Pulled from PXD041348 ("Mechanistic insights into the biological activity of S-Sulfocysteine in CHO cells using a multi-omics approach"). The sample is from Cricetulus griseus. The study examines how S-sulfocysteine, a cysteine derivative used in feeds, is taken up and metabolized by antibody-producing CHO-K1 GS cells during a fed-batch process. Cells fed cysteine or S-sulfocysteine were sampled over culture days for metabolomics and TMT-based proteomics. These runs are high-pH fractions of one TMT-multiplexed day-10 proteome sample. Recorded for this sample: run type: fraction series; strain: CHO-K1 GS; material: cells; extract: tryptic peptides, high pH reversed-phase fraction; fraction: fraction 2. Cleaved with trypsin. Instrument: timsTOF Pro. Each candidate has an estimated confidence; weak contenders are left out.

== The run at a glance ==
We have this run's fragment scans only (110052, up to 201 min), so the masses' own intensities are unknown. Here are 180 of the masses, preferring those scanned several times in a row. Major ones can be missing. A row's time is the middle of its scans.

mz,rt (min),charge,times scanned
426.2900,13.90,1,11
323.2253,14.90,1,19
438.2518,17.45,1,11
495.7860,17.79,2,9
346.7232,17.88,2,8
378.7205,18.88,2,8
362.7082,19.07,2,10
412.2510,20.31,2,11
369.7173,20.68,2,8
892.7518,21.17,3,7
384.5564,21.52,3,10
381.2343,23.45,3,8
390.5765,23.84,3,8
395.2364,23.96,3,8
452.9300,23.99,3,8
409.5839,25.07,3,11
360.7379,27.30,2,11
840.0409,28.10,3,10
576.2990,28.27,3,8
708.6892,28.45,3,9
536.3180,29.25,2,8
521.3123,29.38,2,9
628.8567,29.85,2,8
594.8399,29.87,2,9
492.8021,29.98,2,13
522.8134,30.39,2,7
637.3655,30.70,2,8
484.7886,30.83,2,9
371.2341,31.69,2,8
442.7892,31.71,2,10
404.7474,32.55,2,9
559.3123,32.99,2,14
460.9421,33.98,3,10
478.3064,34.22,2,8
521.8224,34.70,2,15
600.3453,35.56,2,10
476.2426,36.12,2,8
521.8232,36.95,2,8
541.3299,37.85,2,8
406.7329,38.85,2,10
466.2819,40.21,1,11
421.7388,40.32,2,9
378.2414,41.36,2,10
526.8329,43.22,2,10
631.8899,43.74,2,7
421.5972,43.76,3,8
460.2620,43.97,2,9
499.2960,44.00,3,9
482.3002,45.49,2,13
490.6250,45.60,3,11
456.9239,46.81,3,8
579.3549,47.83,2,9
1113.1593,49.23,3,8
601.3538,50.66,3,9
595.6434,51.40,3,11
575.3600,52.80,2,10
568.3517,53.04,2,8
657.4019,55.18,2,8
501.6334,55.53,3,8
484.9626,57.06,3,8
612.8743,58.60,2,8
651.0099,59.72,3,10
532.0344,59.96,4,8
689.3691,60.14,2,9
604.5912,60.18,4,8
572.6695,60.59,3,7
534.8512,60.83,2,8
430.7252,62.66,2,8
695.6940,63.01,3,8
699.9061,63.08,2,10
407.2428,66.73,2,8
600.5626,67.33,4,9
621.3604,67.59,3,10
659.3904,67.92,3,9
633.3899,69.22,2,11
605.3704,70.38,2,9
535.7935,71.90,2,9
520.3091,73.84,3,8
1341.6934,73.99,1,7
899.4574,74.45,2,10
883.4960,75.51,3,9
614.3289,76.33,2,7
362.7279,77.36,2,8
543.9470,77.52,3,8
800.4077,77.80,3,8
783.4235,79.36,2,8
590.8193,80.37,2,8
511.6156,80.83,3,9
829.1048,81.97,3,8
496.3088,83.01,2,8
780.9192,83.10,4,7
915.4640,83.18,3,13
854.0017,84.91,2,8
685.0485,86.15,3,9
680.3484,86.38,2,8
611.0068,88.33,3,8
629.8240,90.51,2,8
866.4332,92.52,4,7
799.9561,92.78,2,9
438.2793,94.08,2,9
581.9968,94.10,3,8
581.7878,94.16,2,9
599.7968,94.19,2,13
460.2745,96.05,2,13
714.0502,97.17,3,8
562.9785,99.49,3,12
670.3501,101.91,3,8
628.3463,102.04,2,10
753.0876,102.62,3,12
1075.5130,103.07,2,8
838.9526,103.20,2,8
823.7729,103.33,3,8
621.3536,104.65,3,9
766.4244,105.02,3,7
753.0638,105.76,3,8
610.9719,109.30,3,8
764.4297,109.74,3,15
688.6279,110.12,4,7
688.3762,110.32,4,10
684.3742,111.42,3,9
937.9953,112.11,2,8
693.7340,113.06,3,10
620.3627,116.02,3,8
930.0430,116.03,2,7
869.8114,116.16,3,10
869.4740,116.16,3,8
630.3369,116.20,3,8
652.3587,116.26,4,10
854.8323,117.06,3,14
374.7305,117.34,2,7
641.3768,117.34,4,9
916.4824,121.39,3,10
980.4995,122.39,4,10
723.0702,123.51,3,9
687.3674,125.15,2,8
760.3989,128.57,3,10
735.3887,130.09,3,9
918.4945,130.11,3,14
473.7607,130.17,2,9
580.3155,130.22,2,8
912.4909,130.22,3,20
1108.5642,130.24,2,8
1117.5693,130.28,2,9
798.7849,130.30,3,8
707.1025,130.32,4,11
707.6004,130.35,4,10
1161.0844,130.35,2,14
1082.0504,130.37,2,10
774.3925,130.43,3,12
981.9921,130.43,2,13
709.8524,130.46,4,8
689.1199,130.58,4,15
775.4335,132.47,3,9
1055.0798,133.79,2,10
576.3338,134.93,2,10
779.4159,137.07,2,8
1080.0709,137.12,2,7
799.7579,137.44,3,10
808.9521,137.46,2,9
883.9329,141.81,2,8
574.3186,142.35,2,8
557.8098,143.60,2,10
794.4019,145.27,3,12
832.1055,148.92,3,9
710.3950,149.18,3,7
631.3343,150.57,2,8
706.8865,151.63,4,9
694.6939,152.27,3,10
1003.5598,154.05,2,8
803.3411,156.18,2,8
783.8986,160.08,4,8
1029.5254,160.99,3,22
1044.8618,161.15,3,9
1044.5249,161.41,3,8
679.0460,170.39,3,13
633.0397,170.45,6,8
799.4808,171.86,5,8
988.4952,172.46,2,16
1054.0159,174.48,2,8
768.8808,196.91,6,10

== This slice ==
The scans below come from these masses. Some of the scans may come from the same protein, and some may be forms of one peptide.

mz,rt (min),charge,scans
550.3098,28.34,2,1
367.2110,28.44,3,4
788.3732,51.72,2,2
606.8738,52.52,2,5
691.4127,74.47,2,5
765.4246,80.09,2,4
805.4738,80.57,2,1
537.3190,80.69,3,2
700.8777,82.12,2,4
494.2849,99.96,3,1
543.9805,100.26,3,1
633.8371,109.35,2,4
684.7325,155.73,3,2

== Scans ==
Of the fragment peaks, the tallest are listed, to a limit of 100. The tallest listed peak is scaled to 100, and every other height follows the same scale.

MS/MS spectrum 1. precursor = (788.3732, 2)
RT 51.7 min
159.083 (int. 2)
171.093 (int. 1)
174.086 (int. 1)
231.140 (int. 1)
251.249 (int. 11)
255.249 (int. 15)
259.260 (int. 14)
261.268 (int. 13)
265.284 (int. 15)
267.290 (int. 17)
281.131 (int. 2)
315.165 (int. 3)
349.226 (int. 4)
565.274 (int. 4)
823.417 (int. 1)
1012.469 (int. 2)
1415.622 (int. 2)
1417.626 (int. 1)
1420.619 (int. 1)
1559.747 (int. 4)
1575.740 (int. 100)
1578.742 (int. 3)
Proposed peptides: {"[+304.2071]-TC[+57.0215]GSSVDMASTR": "60%"}
From: Pantetheinase (Vnn1, G3I740), if the peptide is right
Peak assignments: precursor = 1575.740, y5 = 565.274

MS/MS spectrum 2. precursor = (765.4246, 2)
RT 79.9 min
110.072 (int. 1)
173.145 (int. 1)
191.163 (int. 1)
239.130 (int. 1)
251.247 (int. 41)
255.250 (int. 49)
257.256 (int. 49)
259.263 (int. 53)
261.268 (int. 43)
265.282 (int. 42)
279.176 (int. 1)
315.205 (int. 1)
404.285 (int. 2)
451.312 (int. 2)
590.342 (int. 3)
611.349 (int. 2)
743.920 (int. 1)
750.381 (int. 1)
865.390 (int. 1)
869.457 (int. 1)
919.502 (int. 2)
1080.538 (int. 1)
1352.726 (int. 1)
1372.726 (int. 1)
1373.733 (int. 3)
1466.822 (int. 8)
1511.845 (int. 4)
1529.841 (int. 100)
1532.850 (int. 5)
Proposed peptides: {"[+304.2071]-VADSELC[+57.0215]K[+304.2071]": "90%"}
From: Myosin-15-like protein (H671_4g11865, A0A061I5I0)
Peak assignments: precursor = 1529.841, b3 = 590.342, b1 = 404.285, y1 = 451.312, y2 = 611.349, b6 = 919.502

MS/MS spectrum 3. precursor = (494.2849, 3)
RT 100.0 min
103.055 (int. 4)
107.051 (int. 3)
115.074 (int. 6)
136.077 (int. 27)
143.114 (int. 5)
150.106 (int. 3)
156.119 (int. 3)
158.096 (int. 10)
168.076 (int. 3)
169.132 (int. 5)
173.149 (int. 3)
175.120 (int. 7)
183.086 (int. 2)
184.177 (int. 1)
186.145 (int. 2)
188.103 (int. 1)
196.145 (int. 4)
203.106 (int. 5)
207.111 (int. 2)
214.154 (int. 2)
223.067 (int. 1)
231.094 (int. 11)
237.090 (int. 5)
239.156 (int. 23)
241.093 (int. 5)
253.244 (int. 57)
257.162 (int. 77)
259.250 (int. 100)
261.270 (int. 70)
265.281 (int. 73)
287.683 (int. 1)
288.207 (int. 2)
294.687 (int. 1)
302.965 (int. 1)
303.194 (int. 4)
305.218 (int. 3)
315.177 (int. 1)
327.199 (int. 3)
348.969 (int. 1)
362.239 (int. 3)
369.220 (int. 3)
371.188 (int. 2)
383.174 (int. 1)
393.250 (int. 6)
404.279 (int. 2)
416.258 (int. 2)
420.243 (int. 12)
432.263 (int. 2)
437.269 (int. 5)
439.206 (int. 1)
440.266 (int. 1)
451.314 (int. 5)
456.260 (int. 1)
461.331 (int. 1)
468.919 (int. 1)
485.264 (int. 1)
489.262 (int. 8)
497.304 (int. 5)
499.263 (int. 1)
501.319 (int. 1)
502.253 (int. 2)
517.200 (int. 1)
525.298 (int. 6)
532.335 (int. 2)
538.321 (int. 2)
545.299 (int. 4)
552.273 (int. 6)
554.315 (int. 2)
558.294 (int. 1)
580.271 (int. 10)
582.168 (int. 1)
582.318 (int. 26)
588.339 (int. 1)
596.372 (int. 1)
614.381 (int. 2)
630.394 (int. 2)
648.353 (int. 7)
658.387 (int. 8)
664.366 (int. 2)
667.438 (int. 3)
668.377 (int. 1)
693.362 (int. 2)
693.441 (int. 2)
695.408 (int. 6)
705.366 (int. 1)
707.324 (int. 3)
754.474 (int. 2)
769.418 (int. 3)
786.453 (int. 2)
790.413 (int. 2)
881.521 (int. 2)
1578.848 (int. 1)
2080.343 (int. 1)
Proposed peptides: {"[+304.2071]-GYGIQIEQIR": "90%"}
From: Disintegrin and metalloproteinase domain-containing protein 17 (Adam17, Q6W3F8)
Peak assignments: imm Y = 136.077, b3 = 582.318, y5 = 658.387, y1 = 175.120, b4 = 695.408, b2 = 525.298, a2 = 497.304, y4 = 545.299, b1 = 362.239, y6-NH3 = 769.418, y2 = 288.207, y6 = 786.453, y3 = 416.258, a3 = 554.315, y7-H2O = 881.521

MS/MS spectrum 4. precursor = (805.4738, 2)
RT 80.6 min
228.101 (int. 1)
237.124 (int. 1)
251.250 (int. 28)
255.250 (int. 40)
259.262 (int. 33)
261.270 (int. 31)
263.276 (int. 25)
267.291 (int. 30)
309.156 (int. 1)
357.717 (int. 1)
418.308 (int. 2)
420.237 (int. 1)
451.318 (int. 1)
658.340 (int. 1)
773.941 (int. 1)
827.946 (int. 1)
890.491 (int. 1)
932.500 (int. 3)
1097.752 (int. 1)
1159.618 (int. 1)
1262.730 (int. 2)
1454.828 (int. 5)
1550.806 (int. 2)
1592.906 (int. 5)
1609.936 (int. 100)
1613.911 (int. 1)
Proposed peptides: {"[+304.2071]-LQQEELNK[+304.2071]": "40%"}
From: Myosin-15-like protein (H671_4g11865, A0A061I5I0), if the peptide is right
Peak assignments: precursor = 1609.936, b5 = 932.500, b7 = 1159.618, y1 = 451.318

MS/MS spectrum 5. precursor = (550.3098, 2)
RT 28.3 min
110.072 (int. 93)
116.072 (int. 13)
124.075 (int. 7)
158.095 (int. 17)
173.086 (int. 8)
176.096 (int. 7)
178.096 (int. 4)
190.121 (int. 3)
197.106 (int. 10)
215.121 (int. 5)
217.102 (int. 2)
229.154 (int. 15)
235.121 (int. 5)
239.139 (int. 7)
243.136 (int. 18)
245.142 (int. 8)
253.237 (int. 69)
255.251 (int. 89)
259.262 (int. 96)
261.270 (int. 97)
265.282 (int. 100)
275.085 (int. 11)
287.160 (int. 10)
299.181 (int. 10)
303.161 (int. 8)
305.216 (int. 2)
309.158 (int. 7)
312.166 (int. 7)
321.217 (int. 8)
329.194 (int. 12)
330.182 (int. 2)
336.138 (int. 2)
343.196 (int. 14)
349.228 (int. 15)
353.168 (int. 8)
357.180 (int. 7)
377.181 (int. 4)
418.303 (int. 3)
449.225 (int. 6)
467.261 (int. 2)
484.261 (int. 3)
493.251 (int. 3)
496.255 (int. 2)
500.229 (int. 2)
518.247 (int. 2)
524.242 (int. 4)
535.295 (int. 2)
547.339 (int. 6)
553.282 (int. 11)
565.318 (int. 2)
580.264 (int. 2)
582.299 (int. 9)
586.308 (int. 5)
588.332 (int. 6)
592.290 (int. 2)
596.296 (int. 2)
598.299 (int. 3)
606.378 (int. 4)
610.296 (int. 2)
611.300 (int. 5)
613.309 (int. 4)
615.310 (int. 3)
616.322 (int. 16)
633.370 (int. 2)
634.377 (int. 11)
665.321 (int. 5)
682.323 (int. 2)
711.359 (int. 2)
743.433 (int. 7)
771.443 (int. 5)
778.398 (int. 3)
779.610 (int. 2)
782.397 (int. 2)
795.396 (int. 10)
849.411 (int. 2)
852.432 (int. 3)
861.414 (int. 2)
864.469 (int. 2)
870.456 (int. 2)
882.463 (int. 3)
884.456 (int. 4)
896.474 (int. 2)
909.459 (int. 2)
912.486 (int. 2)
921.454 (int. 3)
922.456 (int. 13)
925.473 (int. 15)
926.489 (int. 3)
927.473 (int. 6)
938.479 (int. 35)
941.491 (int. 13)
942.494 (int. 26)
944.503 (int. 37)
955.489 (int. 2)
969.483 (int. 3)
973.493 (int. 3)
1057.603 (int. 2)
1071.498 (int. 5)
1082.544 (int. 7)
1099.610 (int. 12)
Proposed peptides: {"[+304.2071]-LESHPGR": "90%"}
From: Pantetheinase (Vnn1, G3I740)
Peak assignments: imm H = 110.072, y1-NH3 = 158.095, y3 = 329.194, b3 = 634.377, y5 = 553.282, y3-NH3 = 312.166, y4-NH3 = 449.225, b2 = 547.339, b4 = 771.443, a3 = 606.378, b1 = 418.303, y6 = 682.323, intact tag = 305.216

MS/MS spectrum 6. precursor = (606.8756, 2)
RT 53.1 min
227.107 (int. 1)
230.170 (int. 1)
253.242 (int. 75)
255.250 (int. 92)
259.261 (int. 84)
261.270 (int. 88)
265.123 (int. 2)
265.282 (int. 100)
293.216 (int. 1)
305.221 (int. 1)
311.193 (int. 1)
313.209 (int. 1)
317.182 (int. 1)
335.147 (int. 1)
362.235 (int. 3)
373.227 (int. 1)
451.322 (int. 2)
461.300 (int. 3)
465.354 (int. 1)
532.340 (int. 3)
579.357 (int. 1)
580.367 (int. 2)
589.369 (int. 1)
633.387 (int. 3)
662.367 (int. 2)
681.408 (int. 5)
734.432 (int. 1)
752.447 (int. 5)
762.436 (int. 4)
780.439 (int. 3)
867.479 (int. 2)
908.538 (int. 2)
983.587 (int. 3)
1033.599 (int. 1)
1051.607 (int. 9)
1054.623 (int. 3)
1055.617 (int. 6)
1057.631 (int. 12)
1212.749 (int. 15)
Proposed peptides: {"[+304.2071]-GVAPVRGPR": "90%"}
From: Transcription factor 15 (LOC113836376, A0A8C2MGT7)
Peak assignments: y6 = 681.408, y7 = 752.447, b2 = 461.300, b3 = 532.340, b1 = 362.235

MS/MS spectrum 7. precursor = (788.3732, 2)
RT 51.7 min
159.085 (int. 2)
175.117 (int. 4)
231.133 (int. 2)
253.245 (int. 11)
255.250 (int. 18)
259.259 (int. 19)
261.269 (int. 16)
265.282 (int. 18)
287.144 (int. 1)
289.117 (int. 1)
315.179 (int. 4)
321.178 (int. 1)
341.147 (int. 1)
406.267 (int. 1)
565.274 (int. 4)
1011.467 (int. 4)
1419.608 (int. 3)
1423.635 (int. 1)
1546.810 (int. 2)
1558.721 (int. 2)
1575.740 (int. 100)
Proposed peptides: {"[+304.2071]-TC[+57.0215]GSSVDMASTR": "90%"}
From: Pantetheinase (Vnn1, G3I740)
Peak assignments: precursor = 1575.740, b7 = 1011.467, y5 = 565.274, y1 = 175.117, b1 = 406.267

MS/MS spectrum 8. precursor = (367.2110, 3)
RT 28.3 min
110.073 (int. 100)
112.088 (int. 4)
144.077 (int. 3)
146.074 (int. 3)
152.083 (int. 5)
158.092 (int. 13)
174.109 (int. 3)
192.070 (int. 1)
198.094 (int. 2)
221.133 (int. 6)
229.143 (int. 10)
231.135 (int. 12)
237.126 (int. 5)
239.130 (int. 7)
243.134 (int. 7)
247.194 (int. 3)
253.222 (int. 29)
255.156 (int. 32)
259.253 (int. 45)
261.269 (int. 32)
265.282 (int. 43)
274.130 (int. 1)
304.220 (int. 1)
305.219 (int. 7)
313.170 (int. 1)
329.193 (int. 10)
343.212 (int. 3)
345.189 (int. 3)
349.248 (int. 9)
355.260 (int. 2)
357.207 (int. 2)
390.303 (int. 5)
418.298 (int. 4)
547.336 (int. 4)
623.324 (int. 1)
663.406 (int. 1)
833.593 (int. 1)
The same neutral mass as scan 5, in a different charge state and at about the same time. Shared peaks include that scan's b1, b2 and y3.
Proposed peptides: {"[+304.2071]-LESHPGR": "75%"}
From: Pantetheinase (Vnn1, G3I740), if the peptide is right
Peak assignments: imm H = 110.073, y1-NH3 = 158.092, y3 = 329.193, a1 = 390.303, b1 = 418.298, imm R-NH3 = 112.088, b2 = 547.336

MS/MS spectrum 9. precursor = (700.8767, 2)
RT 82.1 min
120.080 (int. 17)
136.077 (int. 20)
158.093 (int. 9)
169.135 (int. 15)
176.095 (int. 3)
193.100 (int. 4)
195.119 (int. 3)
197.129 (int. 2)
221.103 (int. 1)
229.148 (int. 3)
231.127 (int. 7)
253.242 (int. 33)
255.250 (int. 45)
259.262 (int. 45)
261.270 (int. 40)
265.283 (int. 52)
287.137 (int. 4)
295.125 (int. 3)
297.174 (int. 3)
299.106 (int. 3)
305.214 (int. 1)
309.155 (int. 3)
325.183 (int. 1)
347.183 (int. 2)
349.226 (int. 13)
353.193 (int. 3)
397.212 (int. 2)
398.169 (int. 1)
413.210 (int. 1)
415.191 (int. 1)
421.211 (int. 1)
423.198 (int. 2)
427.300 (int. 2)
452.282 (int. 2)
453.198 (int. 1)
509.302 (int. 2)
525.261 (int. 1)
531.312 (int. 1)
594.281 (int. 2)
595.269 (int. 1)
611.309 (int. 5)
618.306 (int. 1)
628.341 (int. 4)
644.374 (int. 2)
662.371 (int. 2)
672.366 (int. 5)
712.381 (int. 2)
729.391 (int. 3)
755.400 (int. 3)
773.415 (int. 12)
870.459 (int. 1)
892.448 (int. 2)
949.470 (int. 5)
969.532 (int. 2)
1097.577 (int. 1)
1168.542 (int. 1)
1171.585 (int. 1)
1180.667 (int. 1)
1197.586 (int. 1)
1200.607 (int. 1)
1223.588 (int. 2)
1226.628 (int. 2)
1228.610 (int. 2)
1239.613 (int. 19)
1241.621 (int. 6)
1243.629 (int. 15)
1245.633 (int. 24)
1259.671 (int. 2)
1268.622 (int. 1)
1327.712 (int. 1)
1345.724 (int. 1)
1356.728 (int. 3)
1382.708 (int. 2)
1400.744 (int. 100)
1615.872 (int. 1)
Proposed peptides: {"[+304.2071]-FGYTPVQER": "99%"}
From: Pantetheinase (Vnn1, G3I740)
Peak assignments: precursor = 1400.744, imm Y = 136.077, imm F = 120.080, b4 = 773.415, y1-NH3 = 158.093, y8 = 949.470, b3 = 672.366, y5-NH3 = 611.309, y5 = 628.341, y2-NH3 = 287.137, b4-H2O = 755.400, y6 = 729.391, b6 = 969.532, b1 = 452.282, y7 = 892.448, b2 = 509.302, a3 = 644.374, b8 = 1226.628, b7 = 1097.577, y3-NH3 = 415.191, intact tag = 305.214, b5 = 870.459

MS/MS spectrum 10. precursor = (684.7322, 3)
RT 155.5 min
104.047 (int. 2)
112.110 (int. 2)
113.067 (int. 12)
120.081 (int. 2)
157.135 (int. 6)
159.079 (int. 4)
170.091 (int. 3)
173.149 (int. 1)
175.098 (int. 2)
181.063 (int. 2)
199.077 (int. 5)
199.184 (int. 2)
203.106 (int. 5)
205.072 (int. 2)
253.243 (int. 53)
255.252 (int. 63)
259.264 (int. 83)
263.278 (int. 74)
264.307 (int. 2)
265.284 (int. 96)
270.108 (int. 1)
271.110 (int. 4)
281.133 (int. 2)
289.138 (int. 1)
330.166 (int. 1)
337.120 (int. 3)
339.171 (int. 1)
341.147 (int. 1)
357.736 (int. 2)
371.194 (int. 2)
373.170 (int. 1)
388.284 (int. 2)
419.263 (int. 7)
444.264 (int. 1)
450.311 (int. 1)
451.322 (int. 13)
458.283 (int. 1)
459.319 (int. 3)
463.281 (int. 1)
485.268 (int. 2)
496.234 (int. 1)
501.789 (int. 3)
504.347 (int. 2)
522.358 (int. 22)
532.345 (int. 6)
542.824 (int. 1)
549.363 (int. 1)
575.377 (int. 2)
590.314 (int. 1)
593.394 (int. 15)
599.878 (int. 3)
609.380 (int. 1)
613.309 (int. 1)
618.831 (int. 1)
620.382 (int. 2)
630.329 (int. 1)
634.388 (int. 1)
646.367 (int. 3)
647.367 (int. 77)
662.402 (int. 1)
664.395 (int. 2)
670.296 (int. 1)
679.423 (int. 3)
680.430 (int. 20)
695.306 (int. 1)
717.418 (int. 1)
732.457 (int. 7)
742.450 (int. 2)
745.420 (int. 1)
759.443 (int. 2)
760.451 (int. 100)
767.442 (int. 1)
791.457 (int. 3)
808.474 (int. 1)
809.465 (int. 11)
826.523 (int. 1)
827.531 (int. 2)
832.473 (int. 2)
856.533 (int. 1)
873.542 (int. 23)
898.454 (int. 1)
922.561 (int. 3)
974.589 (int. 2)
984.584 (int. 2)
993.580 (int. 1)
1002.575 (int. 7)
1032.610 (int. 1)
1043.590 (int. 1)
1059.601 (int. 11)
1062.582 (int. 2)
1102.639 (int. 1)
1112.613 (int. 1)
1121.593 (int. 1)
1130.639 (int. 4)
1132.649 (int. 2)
Proposed peptides: {"[+304.2071]-NLDLLEGAIESAAK[+304.2071]": "99%"}
From: Pantetheinase (Vnn1, G3I740)
Peak assignments: b4 = 760.451, b3 = 647.367, b5 = 873.542, y2 = 522.358, y4 = 680.430, y3 = 593.394, y1 = 451.322, b7 = 1059.601, y5 = 809.465, b1 = 419.263, b6 = 1002.575, a4 = 732.457, b2 = 532.345, b8 = 1130.639, y5-H2O = 791.457, y6 = 922.561, b4-H2O = 742.450, a2 = 504.347, a6 = 974.589, LEGA internal = 371.194, b6-H2O = 984.584, b8-H2O = 1112.613, IES internal = 330.166, y7 = 993.580, a8 = 1102.639, y8-H2O = 1032.610, y13-H2O^2 = 808.474

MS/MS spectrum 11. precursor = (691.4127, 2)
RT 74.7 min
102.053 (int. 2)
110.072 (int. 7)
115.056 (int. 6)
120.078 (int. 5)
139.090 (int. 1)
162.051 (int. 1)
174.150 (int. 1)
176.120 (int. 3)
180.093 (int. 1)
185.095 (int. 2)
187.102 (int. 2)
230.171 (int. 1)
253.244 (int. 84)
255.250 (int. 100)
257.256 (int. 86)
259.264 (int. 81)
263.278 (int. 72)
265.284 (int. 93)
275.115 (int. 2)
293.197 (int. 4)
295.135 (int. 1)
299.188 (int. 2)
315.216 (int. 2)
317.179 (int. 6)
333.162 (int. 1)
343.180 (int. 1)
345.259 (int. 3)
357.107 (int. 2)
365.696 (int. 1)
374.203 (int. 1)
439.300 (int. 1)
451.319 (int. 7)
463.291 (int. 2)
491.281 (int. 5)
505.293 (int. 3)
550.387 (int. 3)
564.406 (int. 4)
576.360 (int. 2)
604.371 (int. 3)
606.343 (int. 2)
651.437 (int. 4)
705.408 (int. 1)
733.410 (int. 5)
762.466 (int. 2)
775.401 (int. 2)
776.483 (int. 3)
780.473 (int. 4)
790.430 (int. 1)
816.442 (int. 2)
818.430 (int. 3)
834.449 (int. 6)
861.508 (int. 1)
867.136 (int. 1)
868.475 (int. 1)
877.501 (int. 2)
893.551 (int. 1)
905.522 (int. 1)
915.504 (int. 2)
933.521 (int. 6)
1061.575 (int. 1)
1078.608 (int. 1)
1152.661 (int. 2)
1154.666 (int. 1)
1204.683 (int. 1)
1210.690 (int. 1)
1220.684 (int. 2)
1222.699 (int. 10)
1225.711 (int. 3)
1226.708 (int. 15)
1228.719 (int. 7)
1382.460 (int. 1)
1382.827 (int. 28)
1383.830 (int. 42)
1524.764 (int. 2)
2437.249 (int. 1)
Proposed peptides: {"[+304.2071]-AETVEPK[+304.2071]": "40%"}
From: IQ domain-containing protein K isoform X2 (LOC100763057, A0A9J7FTC0), if the peptide is right
Peak assignments: y1 = 451.319, b5 = 834.449, b2 = 505.293, y4 = 776.483, b5-H2O = 816.442, b3 = 606.343, b4 = 705.408

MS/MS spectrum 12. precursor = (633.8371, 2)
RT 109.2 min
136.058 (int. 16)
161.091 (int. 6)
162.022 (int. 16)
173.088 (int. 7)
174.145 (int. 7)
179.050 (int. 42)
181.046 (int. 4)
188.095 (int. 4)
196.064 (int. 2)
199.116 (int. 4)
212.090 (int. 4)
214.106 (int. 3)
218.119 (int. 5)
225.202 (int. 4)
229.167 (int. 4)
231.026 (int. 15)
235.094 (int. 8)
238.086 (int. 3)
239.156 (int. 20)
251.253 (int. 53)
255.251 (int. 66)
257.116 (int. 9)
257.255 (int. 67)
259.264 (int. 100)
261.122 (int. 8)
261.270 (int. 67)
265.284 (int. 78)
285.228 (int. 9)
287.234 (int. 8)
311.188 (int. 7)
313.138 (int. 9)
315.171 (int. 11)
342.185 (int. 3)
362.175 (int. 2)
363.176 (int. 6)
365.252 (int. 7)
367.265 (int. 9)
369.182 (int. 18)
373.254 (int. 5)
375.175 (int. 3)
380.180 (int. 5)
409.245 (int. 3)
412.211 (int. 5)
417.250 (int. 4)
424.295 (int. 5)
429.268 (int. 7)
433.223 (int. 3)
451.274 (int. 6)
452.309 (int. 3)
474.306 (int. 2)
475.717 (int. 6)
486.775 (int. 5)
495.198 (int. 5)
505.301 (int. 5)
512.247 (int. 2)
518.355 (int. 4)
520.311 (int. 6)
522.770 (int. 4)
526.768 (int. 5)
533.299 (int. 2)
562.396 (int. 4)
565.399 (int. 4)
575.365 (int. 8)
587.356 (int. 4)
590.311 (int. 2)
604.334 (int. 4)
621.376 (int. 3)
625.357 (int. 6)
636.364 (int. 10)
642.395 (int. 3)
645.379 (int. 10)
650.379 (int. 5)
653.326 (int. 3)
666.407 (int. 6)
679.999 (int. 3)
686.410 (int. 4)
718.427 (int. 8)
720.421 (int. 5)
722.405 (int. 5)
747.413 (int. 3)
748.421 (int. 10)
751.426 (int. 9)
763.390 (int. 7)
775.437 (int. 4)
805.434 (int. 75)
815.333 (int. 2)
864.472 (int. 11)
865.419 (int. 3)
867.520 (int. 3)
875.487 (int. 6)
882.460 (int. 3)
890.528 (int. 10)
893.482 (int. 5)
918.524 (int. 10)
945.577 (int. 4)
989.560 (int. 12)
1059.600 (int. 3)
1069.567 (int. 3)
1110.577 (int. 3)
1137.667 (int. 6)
Proposed peptides: {"[+304.2071]-SAGDLGIAVC[+57.0215]": "60%"}
From: a variant or close relative of C-terminal-binding protein 2 (Ctbp2, A0A8C2MMM7), if the peptide is right
Peak assignments: b6 = 805.434, y1 = 179.050, b8 = 989.560, a7 = 890.528, b5 = 748.421, b7 = 918.524, b3 = 520.311, a5 = 720.421

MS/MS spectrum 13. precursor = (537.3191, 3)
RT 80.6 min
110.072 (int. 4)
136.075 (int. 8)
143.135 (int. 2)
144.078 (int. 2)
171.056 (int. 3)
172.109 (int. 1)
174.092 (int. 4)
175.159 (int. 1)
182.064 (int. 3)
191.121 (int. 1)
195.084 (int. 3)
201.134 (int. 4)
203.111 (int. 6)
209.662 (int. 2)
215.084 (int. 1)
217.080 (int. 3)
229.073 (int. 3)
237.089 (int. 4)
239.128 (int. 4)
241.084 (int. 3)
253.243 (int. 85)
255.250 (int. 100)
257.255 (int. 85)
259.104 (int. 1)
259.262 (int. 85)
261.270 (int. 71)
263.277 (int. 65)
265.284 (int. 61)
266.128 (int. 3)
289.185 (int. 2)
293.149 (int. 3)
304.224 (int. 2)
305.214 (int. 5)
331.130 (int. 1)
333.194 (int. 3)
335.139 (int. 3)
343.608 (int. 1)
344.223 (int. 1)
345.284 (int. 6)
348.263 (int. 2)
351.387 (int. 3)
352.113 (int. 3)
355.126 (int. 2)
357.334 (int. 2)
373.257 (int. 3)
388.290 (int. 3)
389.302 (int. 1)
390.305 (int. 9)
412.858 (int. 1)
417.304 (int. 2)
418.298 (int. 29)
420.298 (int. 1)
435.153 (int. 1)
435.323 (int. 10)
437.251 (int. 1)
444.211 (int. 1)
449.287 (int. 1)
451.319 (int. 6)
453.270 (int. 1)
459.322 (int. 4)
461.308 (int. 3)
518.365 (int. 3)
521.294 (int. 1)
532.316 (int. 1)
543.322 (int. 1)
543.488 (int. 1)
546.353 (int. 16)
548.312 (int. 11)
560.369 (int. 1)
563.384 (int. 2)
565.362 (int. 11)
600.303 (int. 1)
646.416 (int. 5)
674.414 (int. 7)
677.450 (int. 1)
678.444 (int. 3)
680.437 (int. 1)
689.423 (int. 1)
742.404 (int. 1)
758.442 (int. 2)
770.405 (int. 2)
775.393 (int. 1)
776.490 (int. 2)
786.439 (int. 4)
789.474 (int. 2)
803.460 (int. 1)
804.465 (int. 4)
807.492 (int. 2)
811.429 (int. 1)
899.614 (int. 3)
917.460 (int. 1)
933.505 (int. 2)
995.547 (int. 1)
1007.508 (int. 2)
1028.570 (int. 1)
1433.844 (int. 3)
Proposed peptides: {"[+304.2071]-LQQEELNK[+304.2071]": "90%"}
From: Myosin-15-like protein (H671_4g11865, A0A061I5I0)
Peak assignments: b1 = 418.298, b2 = 546.353, y2 = 565.362, a1 = 390.305, b3 = 674.414, y1 = 451.319, intact tag = 305.214, a3 = 646.416, b4-NH3 = 786.439, y3 = 678.444, a2 = 518.365, y4 = 807.492, y4-H2O = 789.474, b4 = 803.460

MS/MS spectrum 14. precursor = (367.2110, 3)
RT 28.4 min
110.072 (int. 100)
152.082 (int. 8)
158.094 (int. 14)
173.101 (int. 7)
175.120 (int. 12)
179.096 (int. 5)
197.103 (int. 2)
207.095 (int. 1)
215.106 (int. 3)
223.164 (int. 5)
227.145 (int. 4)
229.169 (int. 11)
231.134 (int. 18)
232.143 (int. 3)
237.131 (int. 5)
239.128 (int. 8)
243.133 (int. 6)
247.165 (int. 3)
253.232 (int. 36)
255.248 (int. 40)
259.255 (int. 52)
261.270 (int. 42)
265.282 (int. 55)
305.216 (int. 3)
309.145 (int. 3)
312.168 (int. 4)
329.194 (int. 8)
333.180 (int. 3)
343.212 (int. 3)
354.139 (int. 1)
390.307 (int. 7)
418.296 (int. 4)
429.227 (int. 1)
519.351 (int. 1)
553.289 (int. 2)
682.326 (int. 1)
The same neutral mass as scan 5, in a different charge state and at about the same time. Shared peaks include that scan's b1, y3, y5 and y6.
Proposed peptides: {"[+304.2071]-LESHPGR": "98%"}
From: Pantetheinase (Vnn1, G3I740)
Peak assignments: imm H = 110.072, y1-NH3 = 158.094, y1 = 175.120, y3 = 329.194, a1 = 390.307, b1 = 418.296, y3-NH3 = 312.168, intact tag = 305.216, y2 = 232.143, y5 = 553.289, a2 = 519.351, y6 = 682.326

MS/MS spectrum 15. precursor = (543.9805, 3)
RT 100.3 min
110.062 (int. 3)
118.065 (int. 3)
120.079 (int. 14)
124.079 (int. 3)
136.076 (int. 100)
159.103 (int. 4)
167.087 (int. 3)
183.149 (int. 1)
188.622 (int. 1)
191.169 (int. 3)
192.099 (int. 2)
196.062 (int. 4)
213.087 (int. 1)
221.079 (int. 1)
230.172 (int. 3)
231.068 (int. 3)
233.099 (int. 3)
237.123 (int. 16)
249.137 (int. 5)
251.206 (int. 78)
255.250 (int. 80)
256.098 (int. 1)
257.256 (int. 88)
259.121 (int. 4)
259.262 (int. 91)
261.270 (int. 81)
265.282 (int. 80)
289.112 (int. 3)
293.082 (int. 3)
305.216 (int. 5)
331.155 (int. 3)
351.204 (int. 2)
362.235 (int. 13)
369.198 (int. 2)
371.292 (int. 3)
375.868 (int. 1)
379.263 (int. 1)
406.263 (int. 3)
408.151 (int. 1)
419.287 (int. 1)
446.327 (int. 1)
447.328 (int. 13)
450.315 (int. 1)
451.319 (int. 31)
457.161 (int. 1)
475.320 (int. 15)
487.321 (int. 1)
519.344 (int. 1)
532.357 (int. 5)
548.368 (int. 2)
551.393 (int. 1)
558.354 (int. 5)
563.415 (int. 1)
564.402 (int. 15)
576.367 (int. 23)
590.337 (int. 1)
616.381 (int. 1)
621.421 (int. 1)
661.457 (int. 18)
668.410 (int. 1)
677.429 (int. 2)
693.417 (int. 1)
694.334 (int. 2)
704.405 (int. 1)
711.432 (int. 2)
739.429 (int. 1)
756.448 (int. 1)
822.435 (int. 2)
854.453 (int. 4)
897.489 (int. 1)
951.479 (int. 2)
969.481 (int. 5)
Proposed peptides: {"[+304.2071]-GITYDDPIK[+304.2071]": "99%"}
From: Probable ATP-dependent RNA helicase DDX41 (H671_3g8826, A0A061IEE5)
Peak assignments: imm Y = 136.076, y1 = 451.319, b3 = 576.367, y3 = 661.457, b2 = 475.320, y2 = 564.402, b1 = 362.235, a2 = 447.328, b3-H2O = 558.354, b6 = 969.481, intact tag = 305.216, b5 = 854.453, a3 = 548.368, a4 = 711.432, b6-H2O = 951.479, b4 = 739.429

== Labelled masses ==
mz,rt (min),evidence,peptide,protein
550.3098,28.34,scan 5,[+304.2071]-LESHPGR,Vnn1
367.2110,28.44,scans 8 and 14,[+304.2071]-LESHPGR,Vnn1
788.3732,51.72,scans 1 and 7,[+304.2071]-TC[+57.0215]GSSVDMASTR,Vnn1
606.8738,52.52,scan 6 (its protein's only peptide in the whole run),[+304.2071]-GVAPVRGPR,Transcription factor 15 (A0A8C2MGT7) (rests on one peptide)
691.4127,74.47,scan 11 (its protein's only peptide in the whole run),[+304.2071]-AETVEPK[+304.2071] (only a guess),"IQ domain-containing protein K isoform X2 (A0A9J7FTC0), if the peptide is right (rests on one peptide)"
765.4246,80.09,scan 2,[+304.2071]-VADSELC[+57.0215]K[+304.2071],Myosin-15-like protein (A0A061I5I0)
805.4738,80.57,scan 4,[+304.2071]-LQQEELNK[+304.2071] (only a guess),"Myosin-15-like protein (A0A061I5I0), if the peptide is right"
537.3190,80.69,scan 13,[+304.2071]-LQQEELNK[+304.2071],Myosin-15-like protein (A0A061I5I0)
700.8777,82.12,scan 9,[+304.2071]-FGYTPVQER,Vnn1
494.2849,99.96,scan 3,[+304.2071]-GYGIQIEQIR,Adam17
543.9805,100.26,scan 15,[+304.2071]-GITYDDPIK[+304.2071],Probable ATP-dependent RNA helicase DDX41 (A0A061IEE5)
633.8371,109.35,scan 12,[+304.2071]-SAGDLGIAVC[+57.0215] (uncertain),"a variant or close relative of Ctbp2, if the peptide is right"
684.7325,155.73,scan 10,[+304.2071]-NLDLLEGAIESAAK[+304.2071],Vnn1

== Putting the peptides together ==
- Scans 2 and 13: 2 peptides of Myosin-15-like protein (H671_4g11865, A0A061I5I0). These scans cover residues 495-502 and 903-910 of its 2890 residues. Scan 4 may belong here too.
- Scans 5, 7, 9, 10 and 14: 4 peptides of Pantetheinase (Vnn1, G3I740). These scans cover residues 57-70, 116-124, 305-311 and 410-421 of its 512 residues. Scans 1 and 8 may belong here too.